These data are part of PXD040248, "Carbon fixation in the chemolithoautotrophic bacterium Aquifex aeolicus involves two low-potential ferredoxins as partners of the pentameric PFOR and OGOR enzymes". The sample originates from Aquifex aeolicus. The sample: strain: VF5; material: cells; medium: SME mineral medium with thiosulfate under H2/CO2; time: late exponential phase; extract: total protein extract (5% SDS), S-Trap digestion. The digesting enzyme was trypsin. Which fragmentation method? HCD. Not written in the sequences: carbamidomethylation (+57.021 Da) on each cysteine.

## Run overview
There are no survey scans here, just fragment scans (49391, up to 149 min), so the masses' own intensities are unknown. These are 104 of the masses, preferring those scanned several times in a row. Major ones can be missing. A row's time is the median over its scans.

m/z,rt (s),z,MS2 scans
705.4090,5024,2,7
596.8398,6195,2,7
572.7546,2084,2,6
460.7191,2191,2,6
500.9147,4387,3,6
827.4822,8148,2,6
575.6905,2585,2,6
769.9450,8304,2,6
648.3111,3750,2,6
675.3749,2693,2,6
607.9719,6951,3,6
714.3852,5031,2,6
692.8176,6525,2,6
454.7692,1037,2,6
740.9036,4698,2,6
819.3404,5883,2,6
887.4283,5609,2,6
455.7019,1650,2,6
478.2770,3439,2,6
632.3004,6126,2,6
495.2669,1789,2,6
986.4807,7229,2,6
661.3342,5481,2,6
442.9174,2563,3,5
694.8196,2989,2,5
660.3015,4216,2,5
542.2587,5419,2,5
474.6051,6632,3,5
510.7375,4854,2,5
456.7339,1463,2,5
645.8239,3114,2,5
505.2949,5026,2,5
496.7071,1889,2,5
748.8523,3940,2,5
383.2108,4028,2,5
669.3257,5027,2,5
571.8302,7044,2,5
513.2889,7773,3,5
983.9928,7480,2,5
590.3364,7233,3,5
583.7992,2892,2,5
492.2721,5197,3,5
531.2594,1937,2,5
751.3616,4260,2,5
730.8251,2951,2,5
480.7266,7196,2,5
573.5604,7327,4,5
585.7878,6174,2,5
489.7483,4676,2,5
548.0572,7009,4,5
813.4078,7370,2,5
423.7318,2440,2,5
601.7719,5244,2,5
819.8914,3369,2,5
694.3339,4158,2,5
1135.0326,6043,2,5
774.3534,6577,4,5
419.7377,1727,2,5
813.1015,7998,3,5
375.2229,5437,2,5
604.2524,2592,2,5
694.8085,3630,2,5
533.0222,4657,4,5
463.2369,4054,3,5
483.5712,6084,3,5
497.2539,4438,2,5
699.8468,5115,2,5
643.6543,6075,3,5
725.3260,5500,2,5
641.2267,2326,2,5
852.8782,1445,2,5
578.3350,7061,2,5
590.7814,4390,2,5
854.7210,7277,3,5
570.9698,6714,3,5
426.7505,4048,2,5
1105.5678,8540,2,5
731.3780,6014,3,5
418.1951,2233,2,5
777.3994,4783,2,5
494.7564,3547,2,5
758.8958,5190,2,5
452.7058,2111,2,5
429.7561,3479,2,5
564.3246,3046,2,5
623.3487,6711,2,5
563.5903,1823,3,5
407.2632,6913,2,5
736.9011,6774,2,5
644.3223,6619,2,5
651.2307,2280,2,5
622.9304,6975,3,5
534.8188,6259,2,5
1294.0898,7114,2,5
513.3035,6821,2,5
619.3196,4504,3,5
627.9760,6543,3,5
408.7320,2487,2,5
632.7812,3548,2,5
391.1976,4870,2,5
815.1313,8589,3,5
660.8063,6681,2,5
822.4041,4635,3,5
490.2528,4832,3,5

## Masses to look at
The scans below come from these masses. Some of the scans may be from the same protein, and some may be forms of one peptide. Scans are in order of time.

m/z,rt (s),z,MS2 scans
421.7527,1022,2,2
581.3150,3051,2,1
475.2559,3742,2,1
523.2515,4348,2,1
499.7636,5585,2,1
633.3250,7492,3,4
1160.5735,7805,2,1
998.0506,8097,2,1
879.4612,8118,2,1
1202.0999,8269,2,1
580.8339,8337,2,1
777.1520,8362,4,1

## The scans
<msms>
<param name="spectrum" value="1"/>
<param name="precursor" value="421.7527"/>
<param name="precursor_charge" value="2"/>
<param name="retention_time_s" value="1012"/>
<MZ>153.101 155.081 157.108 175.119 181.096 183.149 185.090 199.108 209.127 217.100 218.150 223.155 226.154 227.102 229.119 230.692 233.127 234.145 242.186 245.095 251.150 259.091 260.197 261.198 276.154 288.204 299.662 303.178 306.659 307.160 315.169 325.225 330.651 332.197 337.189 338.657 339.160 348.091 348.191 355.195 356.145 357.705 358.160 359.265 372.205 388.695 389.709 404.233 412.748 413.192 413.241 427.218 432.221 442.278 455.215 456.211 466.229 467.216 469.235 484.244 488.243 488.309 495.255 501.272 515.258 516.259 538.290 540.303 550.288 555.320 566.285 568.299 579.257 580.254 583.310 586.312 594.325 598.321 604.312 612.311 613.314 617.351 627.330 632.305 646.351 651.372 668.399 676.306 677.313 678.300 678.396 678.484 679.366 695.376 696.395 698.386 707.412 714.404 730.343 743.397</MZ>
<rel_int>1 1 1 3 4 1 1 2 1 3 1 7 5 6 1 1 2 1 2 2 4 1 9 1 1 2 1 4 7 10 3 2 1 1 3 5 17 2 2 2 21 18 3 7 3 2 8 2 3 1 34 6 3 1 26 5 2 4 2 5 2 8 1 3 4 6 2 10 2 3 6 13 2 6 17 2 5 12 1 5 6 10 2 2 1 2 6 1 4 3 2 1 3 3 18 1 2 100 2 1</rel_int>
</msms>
Fragment ions:
199.108: internal PE-28
209.127: b(2)-17
226.154: b(2)
227.102: internal PE
229.119: internal EV
242.186: y(2)-18
259.091: internal EE
260.197: y(2)
337.189: b(3)-18
355.195: b(3)
356.145: internal PEE
357.705: y(6)(2+)
358.160: internal EEV
359.265: y(3)
412.748: precursor-18(2+)
413.241: precursor-17(2+)
455.215: internal PEEV
466.229: b(4)-18
467.216: b(4)-17
484.244: b(4)
488.309: y(4)
566.285: b(5)-17
568.299: internal PEEVL
583.310: b(5)
617.351: y(5)
668.399: a(6)
679.366: b(6)-17
696.395: b(6)
714.404: y(6)
Peptide: KPEEVLK - 99%
Protein: Aldehyde dehydrogenase (aldH2, O66595)

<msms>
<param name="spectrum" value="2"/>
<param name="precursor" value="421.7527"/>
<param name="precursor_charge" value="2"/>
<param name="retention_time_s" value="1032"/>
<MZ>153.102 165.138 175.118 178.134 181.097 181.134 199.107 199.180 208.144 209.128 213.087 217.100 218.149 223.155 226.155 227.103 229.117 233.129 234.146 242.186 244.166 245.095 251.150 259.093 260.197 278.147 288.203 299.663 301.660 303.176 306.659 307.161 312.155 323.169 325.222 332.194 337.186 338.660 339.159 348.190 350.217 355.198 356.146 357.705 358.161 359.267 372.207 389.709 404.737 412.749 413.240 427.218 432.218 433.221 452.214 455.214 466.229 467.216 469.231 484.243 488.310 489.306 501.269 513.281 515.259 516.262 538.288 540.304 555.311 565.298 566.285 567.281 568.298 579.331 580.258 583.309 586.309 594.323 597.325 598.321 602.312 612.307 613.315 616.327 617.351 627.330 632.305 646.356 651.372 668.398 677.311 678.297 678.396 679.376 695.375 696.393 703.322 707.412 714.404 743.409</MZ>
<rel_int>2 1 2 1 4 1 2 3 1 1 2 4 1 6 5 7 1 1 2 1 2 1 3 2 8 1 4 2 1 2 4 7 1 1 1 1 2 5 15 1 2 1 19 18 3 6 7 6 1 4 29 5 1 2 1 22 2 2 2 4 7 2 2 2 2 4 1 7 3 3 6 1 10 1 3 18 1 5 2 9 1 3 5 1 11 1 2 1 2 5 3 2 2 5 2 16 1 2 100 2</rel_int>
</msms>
Same precursor as scan 1 and at about the same time. The peaks in common include that scan's b(5), b(6), y(2), y(3), y(4), y(5), y(6) and y(6)(2+).
Fragment ions:
199.107: internal PE-28
208.144: b(2)-18
209.128: b(2)-17
226.155: b(2)
227.103: internal PE
229.117: internal EV
242.186: y(2)-18
259.093: internal EE
260.197: y(2)
337.186: b(3)-18
355.198: b(3)
356.146: internal PEE
357.705: y(6)(2+)
358.161: internal EEV
359.267: y(3)
412.749: precursor-18(2+)
413.240: precursor-17(2+)
455.214: internal PEEV
466.229: b(4)-18
467.216: b(4)-17
484.243: b(4)
488.310: y(4)
555.311: a(5)
565.298: b(5)-18
566.285: b(5)-17
568.298: internal PEEVL
583.309: b(5)
617.351: y(5)
668.398: a(6)
696.393: b(6)
714.404: y(6)
Peptide: KPEEVLK - 99%
Protein: Aldehyde dehydrogenase (aldH2, O66595)

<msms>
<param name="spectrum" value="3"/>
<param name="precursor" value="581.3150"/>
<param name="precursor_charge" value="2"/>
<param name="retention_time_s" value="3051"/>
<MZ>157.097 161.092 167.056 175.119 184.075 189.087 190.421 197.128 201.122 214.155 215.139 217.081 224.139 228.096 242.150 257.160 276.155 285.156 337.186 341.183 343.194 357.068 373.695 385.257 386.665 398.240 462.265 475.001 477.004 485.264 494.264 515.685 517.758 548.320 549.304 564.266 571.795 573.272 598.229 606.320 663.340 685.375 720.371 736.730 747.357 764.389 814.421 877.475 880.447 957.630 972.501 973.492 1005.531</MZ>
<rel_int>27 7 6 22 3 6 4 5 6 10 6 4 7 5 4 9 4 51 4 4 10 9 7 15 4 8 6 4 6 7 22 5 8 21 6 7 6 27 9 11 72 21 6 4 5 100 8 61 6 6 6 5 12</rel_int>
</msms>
Fragment ions:
157.097: b(2)
161.092: internal ST-28
175.119: y(1)
189.087: internal ST
197.128: internal LT-18
214.155: internal QL-28
215.139: internal LT
242.150: internal QL
257.160: a(3)
285.156: b(3)
373.695: y(8)-18(2+)
398.240: b(4)
462.265: y(4)
494.264: y(10)-18(2+)
549.304: y(5)
606.320: y(6)
663.340: y(7)
747.357: y(8)-17
764.389: y(8)
877.475: y(9)
1005.531: y(10)
Peptide: GVQLTGGSTSVR - 99%
Protein: Aldehyde dehydrogenase (aldH2, O66595)

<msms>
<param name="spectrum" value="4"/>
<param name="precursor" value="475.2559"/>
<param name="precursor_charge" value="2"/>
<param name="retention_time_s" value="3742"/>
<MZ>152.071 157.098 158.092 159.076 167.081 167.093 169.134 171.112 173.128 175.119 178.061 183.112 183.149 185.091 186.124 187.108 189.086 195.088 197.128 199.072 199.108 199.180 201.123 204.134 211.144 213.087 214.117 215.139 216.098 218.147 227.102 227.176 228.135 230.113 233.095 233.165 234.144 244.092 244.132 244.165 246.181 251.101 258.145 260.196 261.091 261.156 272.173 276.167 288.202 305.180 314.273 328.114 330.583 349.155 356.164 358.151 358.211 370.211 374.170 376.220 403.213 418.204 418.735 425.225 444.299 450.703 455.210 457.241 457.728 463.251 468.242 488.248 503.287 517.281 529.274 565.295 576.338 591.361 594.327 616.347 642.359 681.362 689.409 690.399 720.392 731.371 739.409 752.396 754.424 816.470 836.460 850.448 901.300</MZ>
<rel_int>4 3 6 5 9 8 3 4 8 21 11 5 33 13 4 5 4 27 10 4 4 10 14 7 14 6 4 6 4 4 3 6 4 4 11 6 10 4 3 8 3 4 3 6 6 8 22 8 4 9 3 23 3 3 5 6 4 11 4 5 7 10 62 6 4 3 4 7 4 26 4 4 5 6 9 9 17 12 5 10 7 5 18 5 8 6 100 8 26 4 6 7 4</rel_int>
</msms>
Fragment ions:
233.095: a(2)
234.144: y(2)
261.091: b(2)
305.180: y(3)
356.164: b(3)-18
358.211: y(4)-18
374.170: b(3)
376.220: y(4)
463.251: y(5)
576.338: y(6)
689.409: y(7)
Peptide: EMLLSAASK - 90%
Protein: Aldehyde dehydrogenase (aldH2, O66595)

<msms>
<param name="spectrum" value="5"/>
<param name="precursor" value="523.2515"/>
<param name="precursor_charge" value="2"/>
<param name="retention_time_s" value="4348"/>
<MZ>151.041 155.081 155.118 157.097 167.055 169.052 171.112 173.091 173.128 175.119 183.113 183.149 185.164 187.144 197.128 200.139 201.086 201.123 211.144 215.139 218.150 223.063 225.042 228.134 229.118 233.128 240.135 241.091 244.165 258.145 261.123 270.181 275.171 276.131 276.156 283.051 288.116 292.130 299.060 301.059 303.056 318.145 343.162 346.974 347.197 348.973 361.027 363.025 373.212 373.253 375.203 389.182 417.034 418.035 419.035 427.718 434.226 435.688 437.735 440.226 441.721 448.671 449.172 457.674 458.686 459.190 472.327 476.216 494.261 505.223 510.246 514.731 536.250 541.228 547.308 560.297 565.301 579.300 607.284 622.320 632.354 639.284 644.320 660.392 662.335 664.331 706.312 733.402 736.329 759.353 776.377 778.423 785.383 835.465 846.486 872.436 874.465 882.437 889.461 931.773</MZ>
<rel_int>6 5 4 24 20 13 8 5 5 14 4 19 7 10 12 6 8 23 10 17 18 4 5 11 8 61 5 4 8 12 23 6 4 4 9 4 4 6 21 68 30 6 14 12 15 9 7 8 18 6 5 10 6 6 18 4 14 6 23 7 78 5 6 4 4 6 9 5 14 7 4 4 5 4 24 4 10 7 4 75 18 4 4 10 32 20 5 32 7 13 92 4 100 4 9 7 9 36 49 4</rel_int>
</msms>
Fragment ions:
233.128: a(2)
258.145: y(2)-18
261.123: b(2)
276.156: y(2)
292.130: internal YGA
318.145: internal PYG
347.197: y(3)
389.182: internal PYGA
441.721: y(8)(2+)
494.261: y(4)
536.250: internal PYGAF
565.301: y(5)
607.284: internal PYGAFA
622.320: y(6)
785.383: y(7)
882.437: y(8)
Peptide: YPYGAFAEK - 99%
Protein: Aldehyde dehydrogenase (aldH2, O66595)
Further peaks fit a co-eluting peptide: GVINDLSEAK (2+), giving b(2) 157.097, y(2) 218.150, b(3) 270.181, y(4) 434.226, y(5) 547.308, y(6) 662.335, y(7) 776.377, y(8) 889.461

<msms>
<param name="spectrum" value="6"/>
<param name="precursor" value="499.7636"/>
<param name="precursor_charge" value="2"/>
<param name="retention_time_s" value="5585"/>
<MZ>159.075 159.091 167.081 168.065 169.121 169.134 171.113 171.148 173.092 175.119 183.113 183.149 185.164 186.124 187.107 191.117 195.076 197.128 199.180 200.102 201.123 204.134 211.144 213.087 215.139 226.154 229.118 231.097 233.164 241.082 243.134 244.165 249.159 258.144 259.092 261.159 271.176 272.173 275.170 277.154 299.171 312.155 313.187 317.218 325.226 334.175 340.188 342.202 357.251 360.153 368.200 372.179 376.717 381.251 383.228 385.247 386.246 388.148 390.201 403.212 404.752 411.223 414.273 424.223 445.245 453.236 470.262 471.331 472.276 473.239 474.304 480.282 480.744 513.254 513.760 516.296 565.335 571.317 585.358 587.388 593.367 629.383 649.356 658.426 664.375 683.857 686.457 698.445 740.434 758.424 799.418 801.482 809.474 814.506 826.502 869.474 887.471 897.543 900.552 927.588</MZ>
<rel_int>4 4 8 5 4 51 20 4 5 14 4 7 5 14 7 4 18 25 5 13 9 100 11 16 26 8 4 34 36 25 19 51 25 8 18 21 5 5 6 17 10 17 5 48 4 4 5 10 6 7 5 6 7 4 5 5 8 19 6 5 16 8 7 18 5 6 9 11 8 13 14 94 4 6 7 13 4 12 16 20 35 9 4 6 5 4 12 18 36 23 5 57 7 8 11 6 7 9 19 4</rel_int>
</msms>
Fragment ions:
186.124: y(2)-18
187.107: y(2)-17
204.134: y(2)
231.097: a(2)
241.082: b(2)-18
259.092: b(2)
317.218: y(3)
334.175: internal YIG
388.148: b(3)-18
390.201: internal EFI
424.223: internal FIY
480.282: y(4)
593.367: y(5)
740.434: y(6)
869.474: y(7)
Peptide: EEFIYIGK - 99%
Protein: Aldehyde dehydrogenase (aldH2, O66595)
Further peaks fit a co-eluting peptide: VAQILDIPK (2+), giving b(2) 171.113, y(2) 244.165, b(3) 299.171, y(3) 357.251, y(4) 472.276, y(5) 585.358, y(6) 698.445, y(7) 826.502, y(8) 897.543

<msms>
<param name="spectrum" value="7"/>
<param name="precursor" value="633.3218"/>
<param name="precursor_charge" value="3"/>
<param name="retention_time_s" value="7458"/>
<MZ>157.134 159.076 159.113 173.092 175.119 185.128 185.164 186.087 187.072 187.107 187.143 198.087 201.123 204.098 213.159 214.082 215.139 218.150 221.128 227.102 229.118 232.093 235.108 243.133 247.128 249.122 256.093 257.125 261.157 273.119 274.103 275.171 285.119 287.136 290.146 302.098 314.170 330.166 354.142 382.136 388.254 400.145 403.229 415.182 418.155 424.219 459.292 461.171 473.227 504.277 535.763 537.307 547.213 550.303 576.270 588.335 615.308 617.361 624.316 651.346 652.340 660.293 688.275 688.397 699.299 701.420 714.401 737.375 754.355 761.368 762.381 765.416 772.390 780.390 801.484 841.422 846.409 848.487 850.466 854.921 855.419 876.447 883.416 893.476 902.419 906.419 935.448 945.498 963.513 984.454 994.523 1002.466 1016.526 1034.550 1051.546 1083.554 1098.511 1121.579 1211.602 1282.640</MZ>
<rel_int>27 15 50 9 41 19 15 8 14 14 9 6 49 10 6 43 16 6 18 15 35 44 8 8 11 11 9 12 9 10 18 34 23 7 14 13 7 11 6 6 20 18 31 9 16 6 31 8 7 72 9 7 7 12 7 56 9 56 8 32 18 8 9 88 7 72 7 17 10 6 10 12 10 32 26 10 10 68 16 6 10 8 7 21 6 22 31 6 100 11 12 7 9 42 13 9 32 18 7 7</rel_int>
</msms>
Fragment ions:
159.113: a(2)
175.119: y(1)
187.107: b(2)
273.119: y(2)-17
290.146: y(2)
403.229: y(3)
550.303: y(4)
651.346: y(5)
754.355: b(8)
762.381: y(6)-18
780.390: y(6)
846.409: y(15)-17(2+)
854.921: y(15)(2+)
855.419: y(15)(2+) isotope
876.447: y(7)-17
883.416: b(9)-18
893.476: y(7)
984.454: b(10)-18
994.523: y(8)
1002.466: b(10)
Peptide: SVGSTHNAFTLETFIDR with an M+3 precursor - 90%
Protein: Aldehyde dehydrogenase (aldH2, O66595)

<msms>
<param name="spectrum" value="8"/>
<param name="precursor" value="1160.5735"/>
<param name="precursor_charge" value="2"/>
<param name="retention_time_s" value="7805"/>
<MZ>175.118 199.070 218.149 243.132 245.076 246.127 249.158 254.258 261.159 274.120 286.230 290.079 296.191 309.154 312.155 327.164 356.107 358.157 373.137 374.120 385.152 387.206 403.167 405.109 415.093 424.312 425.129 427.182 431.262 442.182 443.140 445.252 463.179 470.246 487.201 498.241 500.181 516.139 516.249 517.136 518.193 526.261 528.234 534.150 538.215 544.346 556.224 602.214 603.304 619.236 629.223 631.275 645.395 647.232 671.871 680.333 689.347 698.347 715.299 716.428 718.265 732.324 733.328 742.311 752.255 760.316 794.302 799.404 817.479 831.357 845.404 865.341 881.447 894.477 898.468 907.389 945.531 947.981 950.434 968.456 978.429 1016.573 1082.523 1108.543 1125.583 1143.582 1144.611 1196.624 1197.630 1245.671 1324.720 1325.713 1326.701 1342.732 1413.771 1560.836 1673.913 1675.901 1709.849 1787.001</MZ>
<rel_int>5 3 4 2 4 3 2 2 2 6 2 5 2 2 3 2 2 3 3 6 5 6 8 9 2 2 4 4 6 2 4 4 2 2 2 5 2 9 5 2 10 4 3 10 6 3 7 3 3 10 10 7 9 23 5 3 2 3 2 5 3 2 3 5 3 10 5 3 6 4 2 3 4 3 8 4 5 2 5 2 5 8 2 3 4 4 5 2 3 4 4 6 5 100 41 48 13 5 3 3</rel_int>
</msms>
Fragment ions:
218.149: y(2)
245.076: b(2)
246.127: internal CL-28
261.159: internal IF
274.120: internal CL
290.079: internal EC
309.154: internal PTQ-18
327.164: internal PTQ
356.107: b(3)-18
374.120: b(3)
385.152: internal ECL-18
387.206: internal CLI
403.167: internal ECL
405.109: internal DEC
431.262: y(4)
516.139: b(4)-18
516.249: internal ECLI
518.193: internal DECL
526.261: internal PTQAQ
534.150: b(4)
544.346: y(5)
619.236: a(5)
629.223: b(5)-18
645.395: y(6)
647.232: b(5)
671.871: y(13)(2+)
716.428: y(7)
732.324: a(6)
742.311: b(6)-18
760.316: b(6)
817.479: y(8)
907.389: b(7)
945.531: y(9)
950.434: a(8)
978.429: b(8)
1016.573: y(10)
1245.671: y(12)
1324.720: y(13)-18
1325.713: y(13)-17
1342.732: y(13)
1413.771: y(14)
1560.836: y(15)
1673.913: y(16)
1787.001: y(17)
Peptide: EDECLIFAPTQAQTATLNVAK - 99%
Protein: Aldehyde dehydrogenase (aldH2, O66595)

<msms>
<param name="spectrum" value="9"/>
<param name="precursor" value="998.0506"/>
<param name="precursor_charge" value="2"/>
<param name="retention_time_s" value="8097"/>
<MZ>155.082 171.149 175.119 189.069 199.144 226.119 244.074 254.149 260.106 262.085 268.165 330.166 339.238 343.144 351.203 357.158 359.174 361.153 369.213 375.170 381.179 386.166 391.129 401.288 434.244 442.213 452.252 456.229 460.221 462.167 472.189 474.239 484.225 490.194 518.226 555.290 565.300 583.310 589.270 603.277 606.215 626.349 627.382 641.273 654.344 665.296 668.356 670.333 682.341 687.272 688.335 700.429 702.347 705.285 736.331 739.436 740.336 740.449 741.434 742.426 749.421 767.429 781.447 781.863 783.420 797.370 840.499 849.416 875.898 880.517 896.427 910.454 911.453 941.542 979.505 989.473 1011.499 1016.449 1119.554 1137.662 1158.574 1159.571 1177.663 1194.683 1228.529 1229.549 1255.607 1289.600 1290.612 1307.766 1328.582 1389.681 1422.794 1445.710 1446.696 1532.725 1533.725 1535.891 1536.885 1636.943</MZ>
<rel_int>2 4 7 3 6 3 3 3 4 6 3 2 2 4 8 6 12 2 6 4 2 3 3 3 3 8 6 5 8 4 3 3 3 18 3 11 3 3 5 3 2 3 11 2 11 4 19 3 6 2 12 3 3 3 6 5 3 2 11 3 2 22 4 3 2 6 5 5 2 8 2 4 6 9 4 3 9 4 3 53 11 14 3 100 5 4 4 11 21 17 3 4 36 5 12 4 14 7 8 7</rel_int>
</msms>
Fragment ions:
155.082: internal GP
171.149: a(2)
175.119: y(1)
199.144: b(2)
244.074: internal CT-18
254.149: internal GPV
260.106: internal VC
262.085: internal CT
268.165: internal IGP
330.166: internal TID
343.144: internal VCT-18
357.158: internal CTI-18
359.174: b(3)
361.153: internal VCT
375.170: internal CTI
401.288: y(3)
442.213: b(4)-18
460.221: b(4)
474.239: internal VCTI
490.194: internal CTID
555.290: b(5)-18
627.382: y(5)
688.335: b(6)
741.434: y(6)
840.499: y(7)
941.542: y(8)
1137.662: y(10)
1177.663: y(11)-17
1194.683: y(11)
1307.766: y(12)
1422.794: y(13)
1535.891: y(14)
1536.885: y(14) isotope
1636.943: y(15)
Peptide: VVCTIDIGPVTVNPELIR - 99%
Protein: Aldehyde dehydrogenase (aldH2, O66595)
Further peaks fit a co-eluting peptide: SDMGASGVMFTLDTETGFK (2+), giving y(3) 351.203, b(4) 391.129, y(4) 452.252, b(5) 462.167, b(7) 606.215, y(6) 682.341, b(8) 705.285, y(7) 797.370, y(8) 910.454, y(9) 1011.499, y(10) 1158.574, y(11) 1289.600, y(14) 1532.725

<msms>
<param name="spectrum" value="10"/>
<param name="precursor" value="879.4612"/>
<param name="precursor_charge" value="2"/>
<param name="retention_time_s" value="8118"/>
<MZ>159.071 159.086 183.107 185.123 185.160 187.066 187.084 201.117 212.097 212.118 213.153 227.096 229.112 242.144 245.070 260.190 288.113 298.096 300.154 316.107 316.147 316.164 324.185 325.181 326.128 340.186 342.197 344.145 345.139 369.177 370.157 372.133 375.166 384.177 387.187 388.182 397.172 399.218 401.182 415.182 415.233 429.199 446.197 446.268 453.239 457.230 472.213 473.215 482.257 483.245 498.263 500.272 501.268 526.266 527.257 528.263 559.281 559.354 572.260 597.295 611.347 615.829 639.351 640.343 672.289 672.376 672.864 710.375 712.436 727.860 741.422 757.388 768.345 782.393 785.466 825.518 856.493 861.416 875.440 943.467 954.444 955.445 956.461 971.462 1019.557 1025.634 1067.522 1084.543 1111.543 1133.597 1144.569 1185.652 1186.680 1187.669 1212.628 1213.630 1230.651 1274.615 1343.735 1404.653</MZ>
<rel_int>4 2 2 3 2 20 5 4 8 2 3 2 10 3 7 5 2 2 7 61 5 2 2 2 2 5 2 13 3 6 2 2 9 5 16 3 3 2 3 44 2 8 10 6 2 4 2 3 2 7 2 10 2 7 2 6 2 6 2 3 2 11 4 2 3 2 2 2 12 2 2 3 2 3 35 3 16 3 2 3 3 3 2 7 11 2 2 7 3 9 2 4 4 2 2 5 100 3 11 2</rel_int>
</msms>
Fragment ions:
340.186: internal PEL
344.145: internal DEV
375.166: internal PNY
387.187: a(4)
397.172: b(4)-18
415.182: b(4)
457.230: internal DEVL
500.272: a(5)
526.266: internal PELW
528.263: b(5)
559.354: y(4)
615.829: y(10)(2+)
639.351: internal PELWI
672.376: y(11)(2+)
856.493: y(7)
955.445: b(9)-18
1019.557: y(8)
1133.597: y(9)
1213.630: y(10)-17
1230.651: y(10)
1343.735: y(11)
Peptide: ADEVLPNYAPELWIK - 99%
Protein: Aldehyde dehydrogenase (aldH2, O66595)

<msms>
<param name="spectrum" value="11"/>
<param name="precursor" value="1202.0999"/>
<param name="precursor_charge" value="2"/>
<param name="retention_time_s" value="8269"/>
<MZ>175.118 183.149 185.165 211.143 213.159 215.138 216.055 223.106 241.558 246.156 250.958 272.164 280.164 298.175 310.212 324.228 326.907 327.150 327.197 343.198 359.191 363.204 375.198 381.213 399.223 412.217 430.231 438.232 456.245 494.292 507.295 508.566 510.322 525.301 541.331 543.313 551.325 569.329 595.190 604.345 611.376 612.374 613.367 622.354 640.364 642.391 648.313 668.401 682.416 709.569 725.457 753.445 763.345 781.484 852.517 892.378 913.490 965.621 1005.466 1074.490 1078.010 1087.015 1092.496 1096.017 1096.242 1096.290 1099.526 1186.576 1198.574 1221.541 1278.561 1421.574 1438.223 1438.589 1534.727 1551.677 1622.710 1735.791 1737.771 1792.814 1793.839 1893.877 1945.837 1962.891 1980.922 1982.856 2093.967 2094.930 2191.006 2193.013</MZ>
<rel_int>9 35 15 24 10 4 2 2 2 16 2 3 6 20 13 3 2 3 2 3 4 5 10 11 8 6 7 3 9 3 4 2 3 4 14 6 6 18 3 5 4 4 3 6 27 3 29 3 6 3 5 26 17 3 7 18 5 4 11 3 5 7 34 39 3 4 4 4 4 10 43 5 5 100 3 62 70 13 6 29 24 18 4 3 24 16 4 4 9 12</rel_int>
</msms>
Fragment ions:
175.118: y(1)
183.149: internal PI-28
185.165: a(2)
211.143: internal PI
213.159: b(2)
246.156: y(2)
280.164: internal PIS-18
298.175: internal PIS
310.212: b(3)
343.198: internal TGLA
359.191: internal ISTG
375.198: y(3)
399.223: internal PIST
456.245: internal PISTG
510.322: b(5)
569.329: internal PISTGL
611.376: b(6)
648.313: y(5)
668.401: b(7)
763.345: y(6)
781.484: b(8)
852.517: b(9)
892.378: y(7)
1005.466: y(8)
1074.490: y(9)-18
1087.015: y(20)-18(2+)
1092.496: y(9)
1096.017: y(20)(2+)
1221.541: y(10)
1278.561: y(11)
1421.574: y(12)-17
1438.589: y(12)
1551.677: y(13)
1622.710: y(14)
1735.791: y(15)
1792.814: y(16)
1893.877: y(17)
1962.891: y(18)-18
2093.967: y(19)
Peptide: LVPISTGLAICGESLEDCLEAR - 99%
Protein: Aldehyde dehydrogenase (aldH2, O66595)

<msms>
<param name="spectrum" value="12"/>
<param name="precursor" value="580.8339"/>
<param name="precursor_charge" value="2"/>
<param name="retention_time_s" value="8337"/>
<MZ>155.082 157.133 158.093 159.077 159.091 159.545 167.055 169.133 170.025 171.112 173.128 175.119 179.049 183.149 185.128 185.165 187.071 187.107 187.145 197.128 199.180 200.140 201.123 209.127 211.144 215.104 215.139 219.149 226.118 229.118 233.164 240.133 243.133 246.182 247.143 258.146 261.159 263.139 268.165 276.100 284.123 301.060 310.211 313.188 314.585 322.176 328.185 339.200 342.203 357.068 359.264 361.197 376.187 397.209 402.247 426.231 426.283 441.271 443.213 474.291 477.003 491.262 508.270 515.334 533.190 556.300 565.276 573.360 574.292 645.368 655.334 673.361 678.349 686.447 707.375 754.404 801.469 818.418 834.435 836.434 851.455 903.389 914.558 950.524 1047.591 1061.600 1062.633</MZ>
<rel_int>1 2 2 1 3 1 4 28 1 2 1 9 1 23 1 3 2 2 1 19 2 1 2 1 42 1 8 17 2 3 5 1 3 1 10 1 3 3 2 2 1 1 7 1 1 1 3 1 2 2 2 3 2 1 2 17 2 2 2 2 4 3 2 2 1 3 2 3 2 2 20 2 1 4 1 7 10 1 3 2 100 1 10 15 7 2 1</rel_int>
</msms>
Fragment ions:
158.093: y(1)-17
159.091: imm W
169.133: internal PV-28
175.119: y(1)
183.149: a(2)
197.128: internal PV
211.144: b(2)
219.149: internal VF-28
247.143: internal VF
310.211: b(3)
361.197: y(2)
426.231: y(6)(2+)
491.262: internal PVFF
508.270: y(3)
655.334: y(4)
754.404: y(5)
834.435: y(6)-17
851.455: y(6)
950.524: y(7)
Peptide: LPVPVFFWR - 99%
Protein: Aldehyde dehydrogenase (aldH2, O66595)

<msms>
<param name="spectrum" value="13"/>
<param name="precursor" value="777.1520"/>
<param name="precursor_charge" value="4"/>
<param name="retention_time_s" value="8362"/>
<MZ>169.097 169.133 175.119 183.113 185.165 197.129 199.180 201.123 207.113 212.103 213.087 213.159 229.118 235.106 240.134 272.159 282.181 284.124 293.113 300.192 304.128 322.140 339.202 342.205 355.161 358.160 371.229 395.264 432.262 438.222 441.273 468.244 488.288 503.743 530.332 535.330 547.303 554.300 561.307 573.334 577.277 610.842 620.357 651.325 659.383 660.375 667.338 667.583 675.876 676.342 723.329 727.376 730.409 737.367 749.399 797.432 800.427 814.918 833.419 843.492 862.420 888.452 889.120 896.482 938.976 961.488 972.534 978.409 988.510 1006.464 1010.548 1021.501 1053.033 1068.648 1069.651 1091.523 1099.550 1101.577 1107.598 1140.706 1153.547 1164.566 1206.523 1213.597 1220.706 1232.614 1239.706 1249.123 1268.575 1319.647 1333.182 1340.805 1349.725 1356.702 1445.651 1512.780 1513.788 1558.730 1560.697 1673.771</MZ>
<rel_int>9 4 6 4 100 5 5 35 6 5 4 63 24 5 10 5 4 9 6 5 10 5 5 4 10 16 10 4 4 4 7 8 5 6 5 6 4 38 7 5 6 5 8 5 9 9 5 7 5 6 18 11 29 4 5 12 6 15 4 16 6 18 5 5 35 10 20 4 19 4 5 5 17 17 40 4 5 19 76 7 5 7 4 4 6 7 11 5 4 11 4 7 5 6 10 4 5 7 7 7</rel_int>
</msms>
Fragment ions:
185.165: a(2)
213.159: b(2)
240.134: internal PAA
284.124: internal DPA
339.202: internal PAAV
342.205: internal IID
355.161: internal DPAA
432.262: y(3)
441.273: b(4)
468.244: internal PAAVE
547.303: internal PNVHV
554.300: y(9)(2+)
561.307: y(4)
610.842: y(10)(2+)
660.375: y(5)
676.342: internal PNVHVE
797.432: y(6)
889.120: y(23)(3+)
896.482: y(7)
1010.548: y(8)
1021.501: y(16)(2+)
1099.550: y(18)(2+)
1107.598: y(9)
1213.597: y(20)(2+)
1249.123: y(21)(2+)
1333.182: y(23)(2+)
1349.725: y(11)
1512.780: y(12)
1513.788: y(12) isotope
Peptide: VIIDPAAVEGVHNMFYEIPNVHVEWVK - 99%
Protein: Aldehyde dehydrogenase (aldH2, O66595)

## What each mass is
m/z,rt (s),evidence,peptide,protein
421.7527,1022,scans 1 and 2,KPEEVLK,aldH2
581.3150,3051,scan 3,GVQLTGGSTSVR,aldH2
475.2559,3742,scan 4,EMLLSAASK,aldH2
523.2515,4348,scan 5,YPYGAFAEK,aldH2
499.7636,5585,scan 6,EEFIYIGK,aldH2
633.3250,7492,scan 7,SVGSTHNAFTLETFIDR with an M+3 precursor,aldH2
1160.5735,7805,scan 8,EDECLIFAPTQAQTATLNVAK,aldH2
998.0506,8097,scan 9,VVCTIDIGPVTVNPELIR,aldH2
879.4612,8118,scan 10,ADEVLPNYAPELWIK,aldH2
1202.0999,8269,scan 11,LVPISTGLAICGESLEDCLEAR,aldH2
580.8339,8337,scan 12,LPVPVFFWR,aldH2
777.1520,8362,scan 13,VIIDPAAVEGVHNMFYEIPNVHVEWVK,aldH2

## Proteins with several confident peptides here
- Scans 1, 2, 3, 4, 5, 6, 7, 8, 9, 10, 11, 12 and 13: 12 peptides of Aldehyde dehydrogenase (aldH2, O66595). These scans cover residues 53-67, 123-134, 149-157, 182-190, 206-213, 265-286, 326-332, 363-383, 480-506, 509-534 and 610-627 of its 720 residues.